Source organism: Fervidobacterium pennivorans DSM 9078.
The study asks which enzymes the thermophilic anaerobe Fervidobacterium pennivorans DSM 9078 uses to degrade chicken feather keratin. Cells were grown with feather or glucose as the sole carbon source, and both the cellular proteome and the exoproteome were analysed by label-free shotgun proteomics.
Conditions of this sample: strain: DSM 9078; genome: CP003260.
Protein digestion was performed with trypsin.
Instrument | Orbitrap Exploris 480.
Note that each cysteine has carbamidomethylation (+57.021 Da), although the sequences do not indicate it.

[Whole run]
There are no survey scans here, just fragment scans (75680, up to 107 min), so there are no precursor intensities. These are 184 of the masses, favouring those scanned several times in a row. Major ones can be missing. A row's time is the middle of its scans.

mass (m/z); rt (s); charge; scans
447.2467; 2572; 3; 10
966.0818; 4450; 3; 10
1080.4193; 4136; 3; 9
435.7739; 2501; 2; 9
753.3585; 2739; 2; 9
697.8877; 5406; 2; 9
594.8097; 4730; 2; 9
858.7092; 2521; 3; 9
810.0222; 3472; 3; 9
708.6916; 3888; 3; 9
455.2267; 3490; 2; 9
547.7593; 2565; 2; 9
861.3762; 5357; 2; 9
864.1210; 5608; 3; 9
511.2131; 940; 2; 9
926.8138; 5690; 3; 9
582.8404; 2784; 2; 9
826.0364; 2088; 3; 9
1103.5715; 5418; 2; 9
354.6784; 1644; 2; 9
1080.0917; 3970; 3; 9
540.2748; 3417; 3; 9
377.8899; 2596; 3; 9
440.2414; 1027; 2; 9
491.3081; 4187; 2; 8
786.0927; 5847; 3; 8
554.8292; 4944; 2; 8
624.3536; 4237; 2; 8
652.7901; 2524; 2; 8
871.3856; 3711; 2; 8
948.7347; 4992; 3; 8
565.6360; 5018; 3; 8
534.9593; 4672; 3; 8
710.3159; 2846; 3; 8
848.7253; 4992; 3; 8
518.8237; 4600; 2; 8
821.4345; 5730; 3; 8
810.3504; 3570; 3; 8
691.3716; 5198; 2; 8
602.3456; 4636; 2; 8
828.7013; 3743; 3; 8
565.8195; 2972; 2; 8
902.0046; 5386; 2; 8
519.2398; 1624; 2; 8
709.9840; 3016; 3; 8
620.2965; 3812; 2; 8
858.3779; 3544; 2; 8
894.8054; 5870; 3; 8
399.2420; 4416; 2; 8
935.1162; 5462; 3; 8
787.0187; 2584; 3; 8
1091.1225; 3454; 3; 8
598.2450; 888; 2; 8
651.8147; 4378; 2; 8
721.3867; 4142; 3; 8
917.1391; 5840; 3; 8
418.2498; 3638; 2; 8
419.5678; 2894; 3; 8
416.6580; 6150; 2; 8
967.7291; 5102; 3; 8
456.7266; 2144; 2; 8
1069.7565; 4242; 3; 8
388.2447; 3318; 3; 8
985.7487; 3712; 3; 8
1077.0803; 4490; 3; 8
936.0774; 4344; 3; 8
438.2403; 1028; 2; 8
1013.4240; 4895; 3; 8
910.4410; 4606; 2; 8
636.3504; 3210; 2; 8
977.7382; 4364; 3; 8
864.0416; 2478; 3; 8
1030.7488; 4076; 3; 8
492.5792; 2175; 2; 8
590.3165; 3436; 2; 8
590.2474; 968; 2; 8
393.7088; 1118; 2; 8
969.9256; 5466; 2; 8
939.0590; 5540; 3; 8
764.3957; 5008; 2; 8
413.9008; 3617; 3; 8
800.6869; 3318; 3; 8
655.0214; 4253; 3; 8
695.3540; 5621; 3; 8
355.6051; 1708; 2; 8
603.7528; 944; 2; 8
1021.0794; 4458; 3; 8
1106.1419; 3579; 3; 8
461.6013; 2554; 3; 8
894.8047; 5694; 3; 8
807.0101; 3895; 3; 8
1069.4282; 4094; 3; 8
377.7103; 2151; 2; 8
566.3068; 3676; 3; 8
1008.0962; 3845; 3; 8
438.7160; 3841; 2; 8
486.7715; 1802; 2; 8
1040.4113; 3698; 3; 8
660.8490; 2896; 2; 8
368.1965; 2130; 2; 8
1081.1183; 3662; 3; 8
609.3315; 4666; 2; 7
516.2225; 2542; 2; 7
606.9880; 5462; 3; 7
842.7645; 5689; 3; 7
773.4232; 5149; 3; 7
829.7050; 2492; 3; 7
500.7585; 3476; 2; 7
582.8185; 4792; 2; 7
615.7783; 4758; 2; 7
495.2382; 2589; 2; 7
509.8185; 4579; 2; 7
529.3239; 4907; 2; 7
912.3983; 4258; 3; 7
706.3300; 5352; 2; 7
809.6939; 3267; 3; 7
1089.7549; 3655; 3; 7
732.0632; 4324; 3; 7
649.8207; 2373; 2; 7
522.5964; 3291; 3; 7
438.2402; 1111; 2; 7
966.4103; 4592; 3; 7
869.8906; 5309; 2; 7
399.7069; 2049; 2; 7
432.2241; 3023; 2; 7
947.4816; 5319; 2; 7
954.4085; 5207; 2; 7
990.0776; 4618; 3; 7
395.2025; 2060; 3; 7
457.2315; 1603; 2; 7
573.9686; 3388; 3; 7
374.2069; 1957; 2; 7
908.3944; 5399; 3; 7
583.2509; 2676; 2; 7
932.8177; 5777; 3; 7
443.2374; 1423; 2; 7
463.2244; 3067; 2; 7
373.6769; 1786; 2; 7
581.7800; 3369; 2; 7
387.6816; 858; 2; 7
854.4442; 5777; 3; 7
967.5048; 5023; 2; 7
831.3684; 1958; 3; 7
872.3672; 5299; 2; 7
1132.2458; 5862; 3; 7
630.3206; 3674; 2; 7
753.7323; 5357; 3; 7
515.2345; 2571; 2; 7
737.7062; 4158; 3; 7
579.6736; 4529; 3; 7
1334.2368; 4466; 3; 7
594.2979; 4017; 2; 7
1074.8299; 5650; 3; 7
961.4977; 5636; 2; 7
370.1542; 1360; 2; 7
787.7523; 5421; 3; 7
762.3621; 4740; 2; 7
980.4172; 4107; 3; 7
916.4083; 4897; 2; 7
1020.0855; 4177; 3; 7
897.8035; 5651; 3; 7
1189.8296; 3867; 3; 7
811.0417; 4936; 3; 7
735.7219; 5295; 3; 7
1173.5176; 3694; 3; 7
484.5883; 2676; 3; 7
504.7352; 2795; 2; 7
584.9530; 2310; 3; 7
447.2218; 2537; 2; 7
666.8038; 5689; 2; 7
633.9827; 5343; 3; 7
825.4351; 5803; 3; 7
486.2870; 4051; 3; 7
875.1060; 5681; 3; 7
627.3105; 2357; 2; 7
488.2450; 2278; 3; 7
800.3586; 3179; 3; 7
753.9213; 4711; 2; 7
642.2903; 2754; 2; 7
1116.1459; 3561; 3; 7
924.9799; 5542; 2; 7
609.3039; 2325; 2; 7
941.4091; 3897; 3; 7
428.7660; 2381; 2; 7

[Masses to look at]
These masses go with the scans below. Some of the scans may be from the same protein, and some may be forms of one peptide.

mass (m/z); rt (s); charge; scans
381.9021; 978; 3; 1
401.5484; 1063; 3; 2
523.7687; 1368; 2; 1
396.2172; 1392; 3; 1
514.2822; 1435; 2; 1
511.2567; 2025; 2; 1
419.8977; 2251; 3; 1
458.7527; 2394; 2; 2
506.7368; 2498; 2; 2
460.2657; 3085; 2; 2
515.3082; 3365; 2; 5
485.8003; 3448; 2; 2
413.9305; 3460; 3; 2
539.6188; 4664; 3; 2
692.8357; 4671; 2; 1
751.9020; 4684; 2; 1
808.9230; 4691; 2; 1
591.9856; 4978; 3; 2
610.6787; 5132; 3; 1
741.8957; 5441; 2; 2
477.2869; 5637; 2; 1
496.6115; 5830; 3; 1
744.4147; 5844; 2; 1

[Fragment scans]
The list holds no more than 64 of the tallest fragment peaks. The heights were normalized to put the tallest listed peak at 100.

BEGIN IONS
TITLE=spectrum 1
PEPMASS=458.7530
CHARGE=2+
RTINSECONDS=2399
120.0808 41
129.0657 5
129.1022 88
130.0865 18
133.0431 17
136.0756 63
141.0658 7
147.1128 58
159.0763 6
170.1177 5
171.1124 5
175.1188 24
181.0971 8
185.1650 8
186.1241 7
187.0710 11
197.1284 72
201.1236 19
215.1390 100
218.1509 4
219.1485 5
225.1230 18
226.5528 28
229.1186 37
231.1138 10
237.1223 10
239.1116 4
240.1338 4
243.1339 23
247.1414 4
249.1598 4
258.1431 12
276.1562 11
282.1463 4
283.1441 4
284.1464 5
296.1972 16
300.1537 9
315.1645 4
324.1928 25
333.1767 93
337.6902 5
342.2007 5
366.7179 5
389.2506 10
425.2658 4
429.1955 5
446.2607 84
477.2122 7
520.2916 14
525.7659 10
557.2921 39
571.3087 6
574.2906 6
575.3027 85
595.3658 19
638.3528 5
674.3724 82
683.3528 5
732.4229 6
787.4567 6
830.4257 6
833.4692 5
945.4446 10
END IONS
Peak identities: 147.1128 y1, 276.1562 y2, 333.1767 y3, 446.2607 y4, 575.3027 y5, 674.3724 y6, 337.6902 y6²⁺, 787.4567 y7, 243.1339 b2, 342.2007 b3, 129.1022 y1-H2O, 130.0865 y1-NH3, 258.1431 y2-H2O, 315.1645 y3-H2O, 557.2921 y5-H2O, 225.1230 b2-H2O, 324.1928 b3-H2O, 215.1390 a2, 159.0763 GE-CO internal, 171.1124 IG internal, 187.0710 GE internal, 201.1236 VE-CO internal, 229.1186 VE internal, 282.1463 EIG-H2O internal, 300.1537 EIG internal, 429.1955 EIGE internal
Suggested sequence: ELVEIGEK
Estimated confidence: almost certain
Likely co-fragmented peptide: LKGKDFYMTLR, charge 3, m/z 457.92; its peaks: 175.1188 y1, 389.2506 y3, 520.2916 y4, 683.3528 y5, 830.4257 y6, 945.4446 y7

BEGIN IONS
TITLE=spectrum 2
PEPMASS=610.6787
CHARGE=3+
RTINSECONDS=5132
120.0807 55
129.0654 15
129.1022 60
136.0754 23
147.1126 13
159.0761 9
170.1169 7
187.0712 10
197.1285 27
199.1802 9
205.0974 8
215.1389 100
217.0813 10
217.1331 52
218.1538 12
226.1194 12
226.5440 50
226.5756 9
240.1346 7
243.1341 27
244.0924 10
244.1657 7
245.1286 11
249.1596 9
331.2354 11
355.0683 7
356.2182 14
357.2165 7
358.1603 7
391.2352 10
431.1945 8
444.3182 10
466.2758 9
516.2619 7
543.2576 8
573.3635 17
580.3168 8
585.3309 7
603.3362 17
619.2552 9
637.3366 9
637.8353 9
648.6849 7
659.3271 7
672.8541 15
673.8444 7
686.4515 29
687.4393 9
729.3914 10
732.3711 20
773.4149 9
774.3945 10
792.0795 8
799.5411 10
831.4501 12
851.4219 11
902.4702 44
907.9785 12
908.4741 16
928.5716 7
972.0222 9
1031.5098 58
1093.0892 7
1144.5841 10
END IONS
Peak identities: 147.1126 y1, 218.1538 y2, 331.2354 y3, 444.3182 y4, 573.3635 y5, 686.4515 y6, 799.5411 y7, 928.5716 y8, 585.3309 b5, 773.4149 b7, 902.4702 b8, 1031.5098 b9, 516.2619 b9²⁺, 1144.5841 b10, 129.1022 y1-H2O, 356.2182 EII internal
Suggested sequence: SVRELTSEEIIEIIAK
Estimated confidence: almost certain

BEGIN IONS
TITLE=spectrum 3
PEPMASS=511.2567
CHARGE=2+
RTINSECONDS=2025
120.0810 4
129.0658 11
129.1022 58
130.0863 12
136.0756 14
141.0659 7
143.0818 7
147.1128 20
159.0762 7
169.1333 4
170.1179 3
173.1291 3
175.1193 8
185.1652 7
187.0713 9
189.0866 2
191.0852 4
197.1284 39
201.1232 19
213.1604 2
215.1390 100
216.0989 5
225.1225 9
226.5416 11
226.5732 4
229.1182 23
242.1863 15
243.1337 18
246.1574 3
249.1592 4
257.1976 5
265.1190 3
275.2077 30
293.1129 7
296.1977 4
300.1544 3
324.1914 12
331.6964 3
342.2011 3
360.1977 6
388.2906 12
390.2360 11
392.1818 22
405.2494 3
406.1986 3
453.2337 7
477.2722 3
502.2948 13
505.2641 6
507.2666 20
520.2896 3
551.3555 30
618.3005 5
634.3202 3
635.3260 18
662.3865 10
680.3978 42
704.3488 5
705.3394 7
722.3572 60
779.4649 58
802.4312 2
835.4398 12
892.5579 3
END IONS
Peak identities: 175.1193 y1, 246.1574 y2, 360.1977 y3, 507.2666 y4, 635.3260 y5, 722.3572 y6, 835.4398 y7, 187.0713 b2, 300.1544 b3, 618.3005 y5-NH3, 704.3488 y6-H2O, 159.0762 a2, 120.0810 immonium F
Suggested sequence: ADISQFNAR
Estimated confidence: almost certain

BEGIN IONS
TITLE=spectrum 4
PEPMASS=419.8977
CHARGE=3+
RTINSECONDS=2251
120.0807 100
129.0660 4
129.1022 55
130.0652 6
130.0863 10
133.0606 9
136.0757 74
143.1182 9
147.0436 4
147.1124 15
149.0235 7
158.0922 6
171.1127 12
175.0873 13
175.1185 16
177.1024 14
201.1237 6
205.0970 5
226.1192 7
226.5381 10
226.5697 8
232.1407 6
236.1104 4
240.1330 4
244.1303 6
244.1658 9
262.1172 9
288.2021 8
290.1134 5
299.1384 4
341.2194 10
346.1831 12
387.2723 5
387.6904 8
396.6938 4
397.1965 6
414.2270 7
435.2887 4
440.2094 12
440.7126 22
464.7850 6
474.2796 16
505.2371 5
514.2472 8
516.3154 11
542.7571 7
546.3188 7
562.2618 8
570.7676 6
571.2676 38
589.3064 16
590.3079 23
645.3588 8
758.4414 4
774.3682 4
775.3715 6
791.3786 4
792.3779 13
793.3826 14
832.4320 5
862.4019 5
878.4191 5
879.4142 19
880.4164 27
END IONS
Peak identities: 175.1185 y1, 288.2021 y2, 387.2723 y3, 516.3154 y4, 645.3588 y5, 758.4414 y6, 158.0922 y1-NH3, 414.2270 precursor-NH3³⁺
Suggested sequence: QQDKLEEVLR
Estimated confidence: highly likely

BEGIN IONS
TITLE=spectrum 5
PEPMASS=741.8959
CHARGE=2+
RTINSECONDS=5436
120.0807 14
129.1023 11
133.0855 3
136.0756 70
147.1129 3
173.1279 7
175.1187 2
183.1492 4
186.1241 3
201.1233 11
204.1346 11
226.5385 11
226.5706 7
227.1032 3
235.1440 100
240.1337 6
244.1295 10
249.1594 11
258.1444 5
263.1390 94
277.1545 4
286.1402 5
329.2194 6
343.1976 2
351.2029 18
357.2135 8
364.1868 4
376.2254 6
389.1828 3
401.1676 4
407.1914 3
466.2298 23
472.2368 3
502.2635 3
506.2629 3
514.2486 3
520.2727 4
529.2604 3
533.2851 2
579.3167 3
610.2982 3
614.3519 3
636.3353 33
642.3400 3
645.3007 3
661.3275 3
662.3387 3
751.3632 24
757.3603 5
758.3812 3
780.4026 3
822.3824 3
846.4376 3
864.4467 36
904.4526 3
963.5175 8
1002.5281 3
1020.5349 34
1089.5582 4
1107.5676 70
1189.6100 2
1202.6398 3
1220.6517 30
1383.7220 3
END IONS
Peak identities: 147.1129 y1, 204.1346 y2, 351.2029 y3, 466.2298 y4, 579.3167 y5, 636.3353 y6, 751.3632 y7, 864.4467 y8, 963.5175 y9, 1020.5349 y10, 1107.5676 y11, 1220.6517 y12, 1383.7220 y13, 263.1390 b2, 376.2254 b3, 520.2727 b5, 129.1023 y1-H2O, 186.1241 y2-H2O, 846.4376 y8-H2O, 1002.5281 y10-H2O, 1089.5582 y11-H2O, 1202.6398 y12-H2O, 502.2635 b5-H2O, 235.1440 a2, 173.1279 IS-CO internal, 201.1233 IS internal, 240.1337 ISG-H2O internal, 244.1295 SGV internal, 249.1594 YI-CO internal, 258.1444 ISG internal, 277.1545 YI internal, 286.1402 LDG internal, 357.2135 ISGV internal, 364.1868 YIS internal, 401.1676 DGID internal, 120.0807 immonium F, 136.0756 immonium Y
Suggested sequence: VYISGVLDGIDFGK
Estimated confidence: almost certain

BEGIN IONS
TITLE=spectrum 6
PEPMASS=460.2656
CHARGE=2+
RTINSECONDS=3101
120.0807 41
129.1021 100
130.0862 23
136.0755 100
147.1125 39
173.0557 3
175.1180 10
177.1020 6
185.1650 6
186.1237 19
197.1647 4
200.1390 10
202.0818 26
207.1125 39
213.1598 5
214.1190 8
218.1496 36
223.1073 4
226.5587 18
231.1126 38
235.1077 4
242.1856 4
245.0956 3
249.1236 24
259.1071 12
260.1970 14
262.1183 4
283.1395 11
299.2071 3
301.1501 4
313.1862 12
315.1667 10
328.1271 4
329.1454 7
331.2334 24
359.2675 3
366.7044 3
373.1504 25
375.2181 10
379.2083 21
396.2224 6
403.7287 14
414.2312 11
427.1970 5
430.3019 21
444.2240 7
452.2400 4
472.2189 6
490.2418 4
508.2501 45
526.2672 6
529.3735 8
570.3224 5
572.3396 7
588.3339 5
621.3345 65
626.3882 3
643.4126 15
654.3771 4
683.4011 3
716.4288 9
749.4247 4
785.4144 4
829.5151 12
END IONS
Peak identities: 147.1125 y1, 218.1496 y2, 331.2334 y3, 430.3019 y4, 529.3735 y5, 643.4126 y6, 129.1021 y1-H2O, 130.0862 y1-NH3, 200.1390 y2-H2O, 626.3882 y6-NH3, 259.1071 b2-H2O, 373.1504 b3-H2O, 472.2189 b4-H2O, 249.1236 a2, 313.1862 NVV internal, 120.0807 immonium F
Suggested sequence: EFNVVIAK
Estimated confidence: almost certain

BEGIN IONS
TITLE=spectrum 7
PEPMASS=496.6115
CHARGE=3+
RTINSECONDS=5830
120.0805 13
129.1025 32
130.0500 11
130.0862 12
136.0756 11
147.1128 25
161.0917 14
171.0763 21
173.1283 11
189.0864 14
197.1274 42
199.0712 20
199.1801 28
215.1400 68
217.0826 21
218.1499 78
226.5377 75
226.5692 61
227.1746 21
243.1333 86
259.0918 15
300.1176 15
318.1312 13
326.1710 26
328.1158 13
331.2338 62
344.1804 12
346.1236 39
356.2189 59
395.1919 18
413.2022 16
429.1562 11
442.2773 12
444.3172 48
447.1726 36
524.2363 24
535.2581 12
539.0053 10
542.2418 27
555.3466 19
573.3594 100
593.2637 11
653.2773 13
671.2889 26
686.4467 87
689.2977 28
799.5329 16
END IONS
Compared with scan 2, the neutral mass is about 342.20 Da lighter. The peaks in common include that scan's y1, y2, y3, y4, y5, y6 and y7. Shifted by that mass: that scan's b5 to 243.1333 (b2 here), b9 to 689.2977 (b6 here).
Peak identities: 147.1128 y1, 218.1499 y2, 331.2338 y3, 444.3172 y4, 573.3594 y5, 686.4467 y6, 799.5329 y7, 243.1333 b2, 344.1804 b3, 689.2977 b6, 129.1025 y1-H2O, 130.0862 y1-NH3, 555.3466 y5-H2O, 326.1710 b3-H2O, 413.2022 b4-H2O, 542.2418 b5-H2O, 671.2889 b6-H2O, 215.1400 a2, 161.0917 TS-CO internal, 171.0763 TS-H2O internal, 189.0864 TS internal, 199.0712 SE-H2O internal, 199.1801 II-CO internal, 217.0826 SE internal, 227.1746 II internal, 259.0918 EE internal, 300.1176 TSE-H2O internal, 318.1312 TSE internal, 328.1158 SEE-H2O internal, 346.1236 SEE internal, 356.2189 EII internal, 447.1726 TSEE internal
Suggested sequence: ELTSEEIIEIIAK
Estimated confidence: almost certain

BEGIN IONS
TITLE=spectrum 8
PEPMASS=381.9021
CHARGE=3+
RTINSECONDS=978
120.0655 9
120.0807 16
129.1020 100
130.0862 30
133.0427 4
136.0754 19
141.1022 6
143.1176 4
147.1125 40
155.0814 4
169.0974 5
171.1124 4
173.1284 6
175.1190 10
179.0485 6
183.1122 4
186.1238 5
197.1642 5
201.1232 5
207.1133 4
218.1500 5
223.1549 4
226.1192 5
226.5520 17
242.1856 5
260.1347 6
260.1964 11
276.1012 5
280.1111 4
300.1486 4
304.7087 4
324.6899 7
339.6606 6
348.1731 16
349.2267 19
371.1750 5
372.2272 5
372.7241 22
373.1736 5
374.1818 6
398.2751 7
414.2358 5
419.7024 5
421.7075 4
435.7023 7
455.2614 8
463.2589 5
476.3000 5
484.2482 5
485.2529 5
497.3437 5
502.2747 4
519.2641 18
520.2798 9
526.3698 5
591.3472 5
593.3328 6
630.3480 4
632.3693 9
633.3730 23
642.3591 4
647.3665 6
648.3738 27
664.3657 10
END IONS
Peak identities: 147.1125 y1, 519.2641 y4, 260.1347 y4²⁺, 186.1238 b2, 398.2751 b4, 526.3698 b5, 129.1020 y1-H2O, 130.0862 y1-NH3, 455.2614 y4-CH4SO, 169.0974 b2-NH3, 304.7087 b6-NH3²⁺
Suggested sequence: KGVIKVPQM[Oxidation]K
Estimated confidence: almost certain

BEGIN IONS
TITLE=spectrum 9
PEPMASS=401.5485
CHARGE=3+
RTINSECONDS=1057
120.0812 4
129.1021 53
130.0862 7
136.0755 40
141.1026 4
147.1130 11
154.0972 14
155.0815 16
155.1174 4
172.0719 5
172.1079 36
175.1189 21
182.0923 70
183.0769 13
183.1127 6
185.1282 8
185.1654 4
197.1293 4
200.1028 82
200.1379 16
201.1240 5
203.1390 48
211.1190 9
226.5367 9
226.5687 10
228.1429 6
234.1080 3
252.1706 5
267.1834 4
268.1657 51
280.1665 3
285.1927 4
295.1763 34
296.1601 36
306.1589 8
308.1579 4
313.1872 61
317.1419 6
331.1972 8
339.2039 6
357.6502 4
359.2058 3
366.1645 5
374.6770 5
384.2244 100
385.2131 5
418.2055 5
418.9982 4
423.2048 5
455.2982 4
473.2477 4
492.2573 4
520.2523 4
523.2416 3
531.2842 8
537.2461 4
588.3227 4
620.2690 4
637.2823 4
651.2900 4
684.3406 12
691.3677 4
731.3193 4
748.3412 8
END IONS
Peak identities: 175.1189 y1, 423.2048 y3, 537.2461 y4, 651.2900 y5, 748.3412 y6, 374.6770 y6²⁺, 455.2982 b4, 359.2058 y3-CH4SO, 473.2477 y4-CH4SO, 317.1419 y5-H2O²⁺, 684.3406 y6-CH4SO, 731.3193 y6-NH3, 366.1645 y6-NH3²⁺, 339.2039 b3-NH3, 268.1657 b5-NH3²⁺, 200.1379 a2
Suggested sequence: NIKVPNNTM[Oxidation]R
Estimated confidence: highly likely

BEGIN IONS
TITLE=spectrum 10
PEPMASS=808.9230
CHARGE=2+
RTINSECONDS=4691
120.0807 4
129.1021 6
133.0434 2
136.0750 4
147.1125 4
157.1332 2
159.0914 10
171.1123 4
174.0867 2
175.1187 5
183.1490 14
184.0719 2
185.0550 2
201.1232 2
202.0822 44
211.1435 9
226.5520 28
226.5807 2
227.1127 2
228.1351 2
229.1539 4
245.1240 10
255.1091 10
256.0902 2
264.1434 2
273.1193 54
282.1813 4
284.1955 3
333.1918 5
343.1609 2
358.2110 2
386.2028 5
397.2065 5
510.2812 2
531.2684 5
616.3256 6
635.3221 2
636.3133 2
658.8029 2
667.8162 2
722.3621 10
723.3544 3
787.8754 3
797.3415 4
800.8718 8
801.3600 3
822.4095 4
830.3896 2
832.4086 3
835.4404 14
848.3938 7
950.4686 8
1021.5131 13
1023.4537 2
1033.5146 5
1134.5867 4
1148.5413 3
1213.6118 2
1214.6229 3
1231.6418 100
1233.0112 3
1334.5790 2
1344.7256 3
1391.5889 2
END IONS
Against scan 3, this peptide measures about 595.33 Da heavier. The peaks in common include that scan's y1, y5, y6 and y7.
Peak identities: 175.1187 y1, 635.3221 y5, 722.3621 y6, 835.4404 y7, 950.4686 y8, 1021.5131 y9, 1134.5867 y10, 1231.6418 y11, 616.3256 y11²⁺, 1344.7256 y12, 202.0822 b2, 273.1193 b3, 386.2028 b4, 1214.6229 y11-NH3, 184.0719 b2-H2O, 185.0550 b2-NH3, 255.1091 b3-H2O, 256.0902 b3-NH3, 174.0867 a2, 245.1240 a3, 358.2110 a4, 183.1490 IP-CO internal, 201.1232 IS internal, 211.1435 IP internal, 282.1813 AIP internal, 397.2065 PLAD internal, 120.0807 immonium F
Suggested sequence: NSAIPLADISQFNAR
Estimated confidence: almost certain

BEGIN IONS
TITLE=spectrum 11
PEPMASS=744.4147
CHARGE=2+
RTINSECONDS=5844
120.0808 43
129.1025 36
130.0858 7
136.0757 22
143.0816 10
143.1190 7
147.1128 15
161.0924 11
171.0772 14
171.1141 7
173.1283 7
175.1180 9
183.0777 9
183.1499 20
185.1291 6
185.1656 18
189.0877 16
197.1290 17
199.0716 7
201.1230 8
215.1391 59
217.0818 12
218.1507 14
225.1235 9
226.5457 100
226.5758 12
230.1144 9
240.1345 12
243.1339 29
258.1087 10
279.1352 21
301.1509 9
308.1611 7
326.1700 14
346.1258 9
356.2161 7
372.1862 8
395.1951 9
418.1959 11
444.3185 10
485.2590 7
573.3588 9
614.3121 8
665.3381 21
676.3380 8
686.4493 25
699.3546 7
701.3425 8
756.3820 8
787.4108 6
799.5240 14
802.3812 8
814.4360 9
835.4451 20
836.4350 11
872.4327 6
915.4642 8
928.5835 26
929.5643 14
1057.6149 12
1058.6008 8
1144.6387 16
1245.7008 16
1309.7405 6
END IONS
The same neutral mass as scan 7, at another charge and at about the same time. Shared peaks include scan 7's b2, y1, y2, y4, y5, y6 and y7.
Peak identities: 147.1128 y1, 218.1507 y2, 444.3185 y4, 573.3588 y5, 686.4493 y6, 799.5240 y7, 928.5835 y8, 1057.6149 y9, 1144.6387 y10, 1245.7008 y11, 243.1339 b2, 802.3812 b7, 915.4642 b8, 129.1025 y1-H2O, 130.0858 y1-NH3, 201.1230 y2-NH3, 225.1235 b2-H2O, 326.1700 b3-H2O, 215.1391 a2, 346.1258 SEE internal, 356.2161 EII internal, 485.2590 EEII internal
Suggested sequence: ELTSEEIIEIIAK
Estimated confidence: almost certain

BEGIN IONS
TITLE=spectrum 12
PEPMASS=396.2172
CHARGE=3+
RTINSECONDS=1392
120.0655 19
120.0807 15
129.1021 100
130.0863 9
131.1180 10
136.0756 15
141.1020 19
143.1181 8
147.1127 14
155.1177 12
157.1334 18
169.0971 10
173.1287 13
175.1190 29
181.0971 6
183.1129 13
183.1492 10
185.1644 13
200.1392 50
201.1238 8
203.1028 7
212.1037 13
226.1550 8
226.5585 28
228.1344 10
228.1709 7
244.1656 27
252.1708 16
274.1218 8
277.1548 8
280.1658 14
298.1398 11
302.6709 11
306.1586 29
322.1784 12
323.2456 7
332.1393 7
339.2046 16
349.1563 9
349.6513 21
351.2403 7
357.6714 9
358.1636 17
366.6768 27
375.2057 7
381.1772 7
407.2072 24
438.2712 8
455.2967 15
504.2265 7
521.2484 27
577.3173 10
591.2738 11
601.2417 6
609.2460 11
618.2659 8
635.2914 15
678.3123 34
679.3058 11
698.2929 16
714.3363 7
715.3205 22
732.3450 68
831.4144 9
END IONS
Against scan 9, this peptide measures about 15.99 Da lighter. Shared peaks include scan 9's b4 and y1. Moved by the same mass, divided by the ion's charge: that scan's y3 to 407.2072, y4 to 521.2484, y5 to 635.2914, y6 to 732.3450, y6²⁺ to 366.6768.
Peak identities: 175.1190 y1, 306.1586 y2, 407.2072 y3, 521.2484 y4, 635.2914 y5, 732.3450 y6, 366.6768 y6²⁺, 831.4144 y7, 228.1344 b2, 455.2967 b4, 504.2265 y4-NH3, 618.2659 y5-NH3, 714.3363 y6-H2O, 715.3205 y6-NH3, 357.6714 y6-H2O²⁺, 358.1636 y6-NH3²⁺, 339.2046 b3-NH3, 438.2712 b4-NH3, 200.1392 a2
Suggested sequence: NIKVPNNTMR
Estimated confidence: almost certain

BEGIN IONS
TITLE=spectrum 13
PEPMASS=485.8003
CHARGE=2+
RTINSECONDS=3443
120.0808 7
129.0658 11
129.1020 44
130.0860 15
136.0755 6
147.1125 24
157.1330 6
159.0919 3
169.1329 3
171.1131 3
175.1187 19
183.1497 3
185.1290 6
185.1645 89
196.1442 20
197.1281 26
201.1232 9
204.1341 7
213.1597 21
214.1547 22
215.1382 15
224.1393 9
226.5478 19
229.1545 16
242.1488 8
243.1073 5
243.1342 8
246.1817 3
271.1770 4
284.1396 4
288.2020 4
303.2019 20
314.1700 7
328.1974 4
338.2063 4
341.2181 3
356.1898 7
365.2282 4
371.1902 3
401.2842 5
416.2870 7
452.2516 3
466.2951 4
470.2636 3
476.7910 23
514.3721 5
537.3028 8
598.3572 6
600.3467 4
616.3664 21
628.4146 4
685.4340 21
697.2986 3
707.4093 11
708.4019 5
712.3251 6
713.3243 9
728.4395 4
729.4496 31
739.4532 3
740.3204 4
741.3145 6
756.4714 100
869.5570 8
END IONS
Peak identities: 147.1125 y1, 246.1817 y2, 303.2019 y3, 416.2870 y4, 616.3664 y6, 729.4496 y7, 365.2282 y7²⁺, 242.1488 b2, 129.1020 y1-H2O, 130.0860 y1-NH3, 229.1545 y2-NH3, 598.3572 y6-H2O, 224.1393 b2-H2O, 338.2063 b3-NH3, 537.3028 b5-H2O, 707.4093 b7-H2O, 214.1547 a2, 476.7910 precursor-H2O²⁺, 314.1700 LEA internal, 371.1902 EAIG internal
Suggested sequence: QILEAIGVK
Estimated confidence: about even
Also possible: QLLEAIGVK (about even)
I/L variants: identical fragment masses.
Likely co-fragmented peptide: VIAGNIILR, charge 2, m/z 484.82; its peaks: 175.1187 y1, 213.1597 b2, 288.2020 y2, 341.2181 b4, 401.2842 y3, 514.3721 y4, 628.4146 y5, 685.4340 y6, 756.4714 y7, 869.5570 y8

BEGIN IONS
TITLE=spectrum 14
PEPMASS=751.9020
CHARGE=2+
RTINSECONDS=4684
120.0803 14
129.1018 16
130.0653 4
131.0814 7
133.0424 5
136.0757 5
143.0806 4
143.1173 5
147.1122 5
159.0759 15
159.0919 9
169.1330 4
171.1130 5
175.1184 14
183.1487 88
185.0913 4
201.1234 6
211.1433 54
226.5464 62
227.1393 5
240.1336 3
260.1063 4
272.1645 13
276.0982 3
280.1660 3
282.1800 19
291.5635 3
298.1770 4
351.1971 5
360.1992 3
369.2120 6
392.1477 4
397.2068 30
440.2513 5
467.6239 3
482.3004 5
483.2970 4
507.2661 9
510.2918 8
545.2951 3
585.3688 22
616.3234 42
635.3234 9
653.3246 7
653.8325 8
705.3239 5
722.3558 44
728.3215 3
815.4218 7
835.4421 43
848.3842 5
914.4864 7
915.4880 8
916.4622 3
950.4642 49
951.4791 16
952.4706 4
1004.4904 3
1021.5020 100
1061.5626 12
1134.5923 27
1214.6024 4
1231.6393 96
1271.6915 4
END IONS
Relative to scan 10, the neutral mass is about 114.04 Da lighter. The peaks in common include that scan's y5, y6, y7, y8, y9, y10, y11 and y11²⁺. Moved by the same mass: that scan's b3 to 159.0759 (b2 here).
Peak identities: 175.1184 y1, 360.1992 y3, 507.2661 y4, 635.3234 y5, 722.3558 y6, 835.4421 y7, 950.4642 y8, 1021.5020 y9, 1134.5923 y10, 1231.6393 y11, 616.3234 y11²⁺, 159.0759 b2, 369.2120 b4, 482.3004 b5, 705.3239 y6-NH3, 1214.6024 y11-NH3, 131.0814 a2, 183.1487 IP-CO internal, 201.1234 IS internal, 211.1433 IP internal, 282.1800 AIP internal, 397.2068 PLAD internal, 510.2918 PLADI internal, 120.0803 immonium F
Suggested sequence: SAIPLADISQFNAR
Estimated confidence: almost certain

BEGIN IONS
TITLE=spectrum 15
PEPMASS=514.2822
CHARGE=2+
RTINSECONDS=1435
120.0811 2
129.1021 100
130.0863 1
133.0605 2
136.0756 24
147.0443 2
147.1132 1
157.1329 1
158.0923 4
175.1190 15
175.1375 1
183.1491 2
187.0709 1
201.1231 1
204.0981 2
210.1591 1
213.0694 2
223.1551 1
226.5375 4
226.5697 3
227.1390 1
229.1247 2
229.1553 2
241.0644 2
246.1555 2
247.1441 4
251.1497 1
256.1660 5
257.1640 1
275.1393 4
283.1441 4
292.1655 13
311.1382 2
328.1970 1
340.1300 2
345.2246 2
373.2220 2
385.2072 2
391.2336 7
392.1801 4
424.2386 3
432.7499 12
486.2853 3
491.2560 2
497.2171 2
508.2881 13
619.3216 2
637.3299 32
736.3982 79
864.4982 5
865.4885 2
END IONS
Peak identities: 175.1190 y1, 246.1555 y2, 345.2246 y3, 508.2881 y4, 637.3299 y5, 736.3982 y6, 864.4982 y7, 432.7499 y7²⁺, 292.1655 b2, 391.2336 b3, 158.0923 y1-NH3, 328.1970 y3-NH3, 491.2560 y4-NH3, 619.3216 y5-H2O, 424.2386 y7-NH3²⁺, 275.1393 b2-NH3, 373.2220 b3-H2O, 392.1801 VEY internal, 136.0756 immonium Y
Suggested sequence: YKVEYVAR
Estimated confidence: almost certain

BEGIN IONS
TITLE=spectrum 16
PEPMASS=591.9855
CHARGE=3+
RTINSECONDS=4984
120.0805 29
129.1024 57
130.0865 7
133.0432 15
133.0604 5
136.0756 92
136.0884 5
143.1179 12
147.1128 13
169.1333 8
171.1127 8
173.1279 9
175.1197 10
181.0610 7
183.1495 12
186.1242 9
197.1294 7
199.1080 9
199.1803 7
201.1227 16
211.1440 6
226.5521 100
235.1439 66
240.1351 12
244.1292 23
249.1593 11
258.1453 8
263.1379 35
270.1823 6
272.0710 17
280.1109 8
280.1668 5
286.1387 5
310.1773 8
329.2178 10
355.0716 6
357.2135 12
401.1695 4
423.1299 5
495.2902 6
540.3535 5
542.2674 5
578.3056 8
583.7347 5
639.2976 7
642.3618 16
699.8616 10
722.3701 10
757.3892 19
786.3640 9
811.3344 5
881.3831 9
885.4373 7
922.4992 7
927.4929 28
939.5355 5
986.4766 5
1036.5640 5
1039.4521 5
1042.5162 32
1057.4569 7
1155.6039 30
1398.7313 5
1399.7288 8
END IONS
Against scan 5, the neutral mass is about 291.16 Da heavier. Shared peaks include that scan's b2 and y1. Moved by the same mass: scan 5's y2 to 495.2902 (y4 here), y3 to 642.3618 (y5 here), y4 to 757.3892 (y6 here), y6 to 927.4929 (y8 here), y7 to 1042.5162 (y9 here).
Peak identities: 147.1128 y1, 310.1773 y2, 495.2902 y4, 642.3618 y5, 757.3892 y6, 927.4929 y8, 1042.5162 y9, 1155.6039 y10, 578.3056 y10²⁺, 1398.7313 y13, 699.8616 y13²⁺, 263.1379 b2, 129.1024 y1-H2O, 130.0865 y1-NH3, 235.1439 a2, 143.1179 GI-CO internal, 171.1127 GI internal, 173.1279 IS-CO internal, 186.1242 GK internal, 201.1227 IS internal, 240.1351 ISG-H2O internal, 244.1292 SGV internal, 258.1453 ISG internal, 270.1823 GVL internal, 286.1387 LDG internal, 357.2135 ISGV internal, 401.1695 DGID internal, 120.0805 immonium F, 136.0756 immonium Y, 1399.7288 y13+i
Suggested sequence: VYISGVLDGIDFGKYK
Estimated confidence: almost certain

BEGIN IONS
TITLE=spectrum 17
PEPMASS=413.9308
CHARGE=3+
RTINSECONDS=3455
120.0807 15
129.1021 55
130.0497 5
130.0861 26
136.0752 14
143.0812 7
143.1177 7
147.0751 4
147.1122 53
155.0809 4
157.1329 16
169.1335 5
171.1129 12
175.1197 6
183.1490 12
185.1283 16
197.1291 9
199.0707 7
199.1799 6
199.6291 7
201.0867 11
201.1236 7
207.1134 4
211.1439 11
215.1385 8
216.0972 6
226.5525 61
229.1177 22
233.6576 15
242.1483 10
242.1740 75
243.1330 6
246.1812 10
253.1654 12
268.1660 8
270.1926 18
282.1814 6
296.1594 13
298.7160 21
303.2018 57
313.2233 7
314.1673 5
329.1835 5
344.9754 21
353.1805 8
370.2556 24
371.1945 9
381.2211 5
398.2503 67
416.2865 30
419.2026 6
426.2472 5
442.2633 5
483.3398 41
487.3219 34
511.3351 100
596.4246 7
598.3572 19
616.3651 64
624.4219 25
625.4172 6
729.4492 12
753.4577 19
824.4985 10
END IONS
Peak identities: 147.1122 y1, 246.1812 y2, 303.2018 y3, 416.2865 y4, 487.3219 y5, 616.3651 y6, 729.4492 y7, 270.1926 b2, 398.2503 b3, 199.6291 b3²⁺, 511.3351 b4, 624.4219 b5, 753.4577 b6, 824.4985 b7, 129.1021 y1-H2O, 130.0861 y1-NH3, 598.3572 y6-H2O, 253.1654 b2-NH3, 381.2211 b3-NH3, 370.2556 a3, 483.3398 a4, 596.4246 a5, 143.1177 IG-CO internal, 157.1329 AI-CO internal, 171.1129 IG internal, 185.1283 AI internal, 201.0867 EA internal, 215.1385 LE-CO internal, 242.1483 QI internal, 243.1330 LE internal, 371.1945 EAIG internal
Suggested sequence: IRQILEAIGVK
Estimated confidence: about even
Also possible: IRQLLEAIGVK (about even)
I/L variants: identical fragment masses.

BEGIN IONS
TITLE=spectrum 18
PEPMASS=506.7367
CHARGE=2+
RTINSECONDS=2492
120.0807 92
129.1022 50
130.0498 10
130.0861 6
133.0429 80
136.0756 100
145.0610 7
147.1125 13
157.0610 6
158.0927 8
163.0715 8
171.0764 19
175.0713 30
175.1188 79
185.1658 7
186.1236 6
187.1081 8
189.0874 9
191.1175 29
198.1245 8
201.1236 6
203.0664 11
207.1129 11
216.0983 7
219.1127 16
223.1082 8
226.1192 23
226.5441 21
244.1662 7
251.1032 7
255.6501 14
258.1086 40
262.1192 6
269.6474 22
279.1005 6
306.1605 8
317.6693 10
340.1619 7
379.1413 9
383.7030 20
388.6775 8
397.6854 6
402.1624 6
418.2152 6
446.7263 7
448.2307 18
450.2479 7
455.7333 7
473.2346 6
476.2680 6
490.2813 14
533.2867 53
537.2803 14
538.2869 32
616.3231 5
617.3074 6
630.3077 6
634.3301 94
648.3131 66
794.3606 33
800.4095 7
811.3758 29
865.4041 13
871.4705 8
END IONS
Peak identities: 175.1188 y1, 450.2479 y3, 537.2803 y4, 634.3301 y5, 317.6693 y5²⁺, 794.3606 y6, 397.6854 y6²⁺, 865.4041 y7, 219.1127 b2, 379.1413 b3, 158.0927 y1-NH3, 616.3231 y5-H2O, 617.3074 y5-NH3, 388.6775 y6-H2O²⁺, 191.1175 a2, 120.0807 immonium F, 133.0429 immonium C(cam)
Suggested sequence: FACPSFQR
Estimated confidence: almost certain

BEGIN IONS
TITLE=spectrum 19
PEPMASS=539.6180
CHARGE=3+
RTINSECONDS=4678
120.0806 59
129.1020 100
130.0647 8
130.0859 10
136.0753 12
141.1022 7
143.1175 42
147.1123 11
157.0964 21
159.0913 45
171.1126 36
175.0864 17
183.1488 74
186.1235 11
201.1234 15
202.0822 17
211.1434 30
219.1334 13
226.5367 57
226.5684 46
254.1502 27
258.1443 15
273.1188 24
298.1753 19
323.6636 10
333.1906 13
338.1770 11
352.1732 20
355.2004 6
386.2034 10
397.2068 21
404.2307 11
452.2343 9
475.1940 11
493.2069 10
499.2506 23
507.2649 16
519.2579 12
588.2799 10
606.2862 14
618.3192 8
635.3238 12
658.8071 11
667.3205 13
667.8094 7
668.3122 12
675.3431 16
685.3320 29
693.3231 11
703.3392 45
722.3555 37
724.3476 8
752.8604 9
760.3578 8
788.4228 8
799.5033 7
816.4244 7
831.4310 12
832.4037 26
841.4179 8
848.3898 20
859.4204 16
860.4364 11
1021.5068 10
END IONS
The same neutral mass as scan 10, in a different charge state and at about the same time. Shared peaks include scan 10's b2, b3, b4, y5, y6 and y9.
Peak identities: 507.2649 y4, 635.3238 y5, 722.3555 y6, 1021.5068 y9, 202.0822 b2, 273.1188 b3, 386.2034 b4, 120.0806 immonium F
Suggested sequence: NSAIPLADISQFNAR
Estimated confidence: highly likely

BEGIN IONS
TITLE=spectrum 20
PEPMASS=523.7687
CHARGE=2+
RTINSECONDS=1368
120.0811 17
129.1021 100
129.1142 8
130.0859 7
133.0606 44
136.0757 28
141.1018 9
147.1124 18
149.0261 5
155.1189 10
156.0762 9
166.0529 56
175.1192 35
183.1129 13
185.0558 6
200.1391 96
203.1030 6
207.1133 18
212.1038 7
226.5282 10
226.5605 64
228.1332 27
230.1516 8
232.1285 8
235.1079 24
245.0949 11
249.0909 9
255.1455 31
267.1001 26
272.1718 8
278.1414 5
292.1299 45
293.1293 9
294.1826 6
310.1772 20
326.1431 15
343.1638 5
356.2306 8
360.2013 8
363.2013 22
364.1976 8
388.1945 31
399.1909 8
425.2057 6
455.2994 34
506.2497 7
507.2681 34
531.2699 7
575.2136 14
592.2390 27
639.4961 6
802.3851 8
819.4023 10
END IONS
Against scan 9, the neutral mass is about 156.10 Da lighter. The peaks in common include scan 9's b4. Moved by the same mass: that scan's y3 to 267.1001 (y2 here), y6 to 592.2390 (y5 here).
Peak identities: 166.0529 y1, 267.1001 y2, 592.2390 y5, 819.4023 y7, 228.1332 b2, 356.2306 b3, 455.2994 b4, 203.1030 y2-CH4SO, 249.0909 y2-H2O, 575.2136 y5-NH3, 802.3851 y7-NH3, 200.1391 a2, 326.1431 PNN internal
Suggested sequence: NIKVPNNTM[Oxidation]
Estimated confidence: almost certain

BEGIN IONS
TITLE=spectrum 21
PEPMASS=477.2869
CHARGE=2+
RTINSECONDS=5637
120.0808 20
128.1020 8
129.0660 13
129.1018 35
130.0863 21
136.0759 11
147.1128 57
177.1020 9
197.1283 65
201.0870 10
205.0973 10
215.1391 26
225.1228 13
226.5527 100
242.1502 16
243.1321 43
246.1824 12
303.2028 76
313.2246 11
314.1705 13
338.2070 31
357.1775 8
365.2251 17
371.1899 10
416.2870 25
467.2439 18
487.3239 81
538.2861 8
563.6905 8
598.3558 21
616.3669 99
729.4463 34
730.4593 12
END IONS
Peak identities: 147.1128 y1, 246.1824 y2, 303.2028 y3, 416.2870 y4, 487.3239 y5, 616.3669 y6, 729.4463 y7, 365.2251 y7²⁺, 225.1228 b2, 338.2070 b3, 538.2861 b5, 129.1018 y1-H2O, 130.0863 y1-NH3, 598.3558 y6-H2O, 197.1283 a2, 201.0870 EA internal, 215.1391 LE-CO internal, 242.1502 AIG internal, 243.1321 LE internal, 314.1705 LEA internal, 371.1899 EAIG internal
Suggested sequence: [Gln->pyro-Glu]-QILEAIGVK
Estimated confidence: about even
Also possible: [Gln->pyro-Glu]-QLLEAIGVK (about even)
I/L variants: identical fragment masses.

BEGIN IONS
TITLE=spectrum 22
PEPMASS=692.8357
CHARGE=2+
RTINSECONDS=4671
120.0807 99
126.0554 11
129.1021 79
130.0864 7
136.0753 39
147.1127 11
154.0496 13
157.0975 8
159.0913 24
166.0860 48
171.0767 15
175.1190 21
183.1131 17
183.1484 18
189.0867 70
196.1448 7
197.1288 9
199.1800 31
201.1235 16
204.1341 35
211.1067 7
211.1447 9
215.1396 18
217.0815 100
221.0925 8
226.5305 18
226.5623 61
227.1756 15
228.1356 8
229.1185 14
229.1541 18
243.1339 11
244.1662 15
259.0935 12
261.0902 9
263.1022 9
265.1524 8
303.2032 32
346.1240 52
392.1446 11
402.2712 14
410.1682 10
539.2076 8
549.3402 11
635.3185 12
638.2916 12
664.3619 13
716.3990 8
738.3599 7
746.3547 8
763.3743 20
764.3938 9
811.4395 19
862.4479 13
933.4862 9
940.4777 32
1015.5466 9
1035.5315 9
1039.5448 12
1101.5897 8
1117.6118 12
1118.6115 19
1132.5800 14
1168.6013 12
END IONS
Peak identities: 147.1127 y1, 204.1341 y2, 303.2032 y3, 402.2712 y4, 549.3402 y5, 664.3619 y6, 811.4395 y7, 940.4777 y8, 1039.5448 y9, 217.0815 b2, 346.1240 b3, 129.1021 y1-H2O, 130.0864 y1-NH3, 189.0867 a2, 392.1446 EFD internal, 410.1682 FDF internal, 120.0807 immonium F
Suggested sequence: SEEVEFDFVVGK
Estimated confidence: almost certain

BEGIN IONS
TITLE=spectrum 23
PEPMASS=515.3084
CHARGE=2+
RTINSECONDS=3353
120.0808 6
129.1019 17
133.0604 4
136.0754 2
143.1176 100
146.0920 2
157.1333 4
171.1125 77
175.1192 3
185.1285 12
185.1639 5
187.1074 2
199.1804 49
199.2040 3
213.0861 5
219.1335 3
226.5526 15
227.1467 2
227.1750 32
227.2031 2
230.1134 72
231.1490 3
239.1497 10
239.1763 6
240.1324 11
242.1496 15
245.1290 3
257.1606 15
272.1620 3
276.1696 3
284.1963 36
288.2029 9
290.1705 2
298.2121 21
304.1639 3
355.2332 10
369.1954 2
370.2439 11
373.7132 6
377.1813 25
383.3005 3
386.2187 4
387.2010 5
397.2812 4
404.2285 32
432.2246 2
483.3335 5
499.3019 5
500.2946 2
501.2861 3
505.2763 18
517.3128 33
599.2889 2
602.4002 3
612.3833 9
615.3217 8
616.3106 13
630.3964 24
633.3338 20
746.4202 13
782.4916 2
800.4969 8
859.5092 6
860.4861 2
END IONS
Peak identities: no ion series assigned
Suggested sequence: no reliable match

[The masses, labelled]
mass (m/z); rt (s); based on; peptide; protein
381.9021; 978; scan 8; KGVIKVPQM[Oxidation]K; Indolepyruvate oxidoreductase subunit IorA (H9UAA1)
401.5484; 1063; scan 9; NIKVPNNTM[Oxidation]R; Indolepyruvate oxidoreductase subunit IorA (H9UAA1)
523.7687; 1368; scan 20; NIKVPNNTM[Oxidation]; Indolepyruvate oxidoreductase subunit IorA (H9UAA1)
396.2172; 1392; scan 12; NIKVPNNTMR; Indolepyruvate oxidoreductase subunit IorA (H9UAA1)
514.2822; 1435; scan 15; YKVEYVAR; dapH
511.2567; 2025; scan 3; ADISQFNAR; dapH
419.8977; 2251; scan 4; QQDKLEEVLR; Indolepyruvate oxidoreductase subunit IorA (H9UAA1)
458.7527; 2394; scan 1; ELVEIGEK; dapH
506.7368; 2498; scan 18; FACPSFQR; Indolepyruvate oxidoreductase subunit IorA (H9UAA1)
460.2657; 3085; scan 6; EFNVVIAK; Indolepyruvate oxidoreductase subunit IorA (H9UAA1)
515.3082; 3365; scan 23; not assigned; -
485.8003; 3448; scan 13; QILEAIGVK (I or L uncertain); Indolepyruvate oxidoreductase subunit IorA (H9UAA1)
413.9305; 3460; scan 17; IRQILEAIGVK (I or L uncertain); Indolepyruvate oxidoreductase subunit IorA (H9UAA1)
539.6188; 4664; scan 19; NSAIPLADISQFNAR; dapH
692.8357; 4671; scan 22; SEEVEFDFVVGK; dapH
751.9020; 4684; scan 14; SAIPLADISQFNAR; dapH
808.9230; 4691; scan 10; NSAIPLADISQFNAR; dapH
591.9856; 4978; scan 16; VYISGVLDGIDFGKYK; dapH
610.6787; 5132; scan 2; SVRELTSEEIIEIIAK; dapH
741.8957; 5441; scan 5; VYISGVLDGIDFGK; dapH
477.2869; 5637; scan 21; [Gln->pyro-Glu]-QILEAIGVK (I or L uncertain); Indolepyruvate oxidoreductase subunit IorA (H9UAA1)
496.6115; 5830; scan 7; ELTSEEIIEIIAK; dapH
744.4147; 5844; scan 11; ELTSEEIIEIIAK; dapH

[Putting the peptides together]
- Scans 1, 2, 3, 5, 7, 10, 11, 14, 15, 16, 19 and 22: 10 peptides of 2,3,4,5-tetrahydropyridine-2,6-dicarboxylate N-acetyltransferase (dapH, H9UAB1). These scans cover residues 6-21, 30-57, 81-103 and 112-119 of its 248 residues.
- Scans 4, 6, 8, 9, 12, 13, 17, 18, 20 and 21: 8 peptides of Indolepyruvate oxidoreductase subunit IorA (Ferpe_0303, H9UAA1). These scans cover residues 355-364, 490-500, 509-518, 525-532, 546-555 and 570-577 of its 617 residues.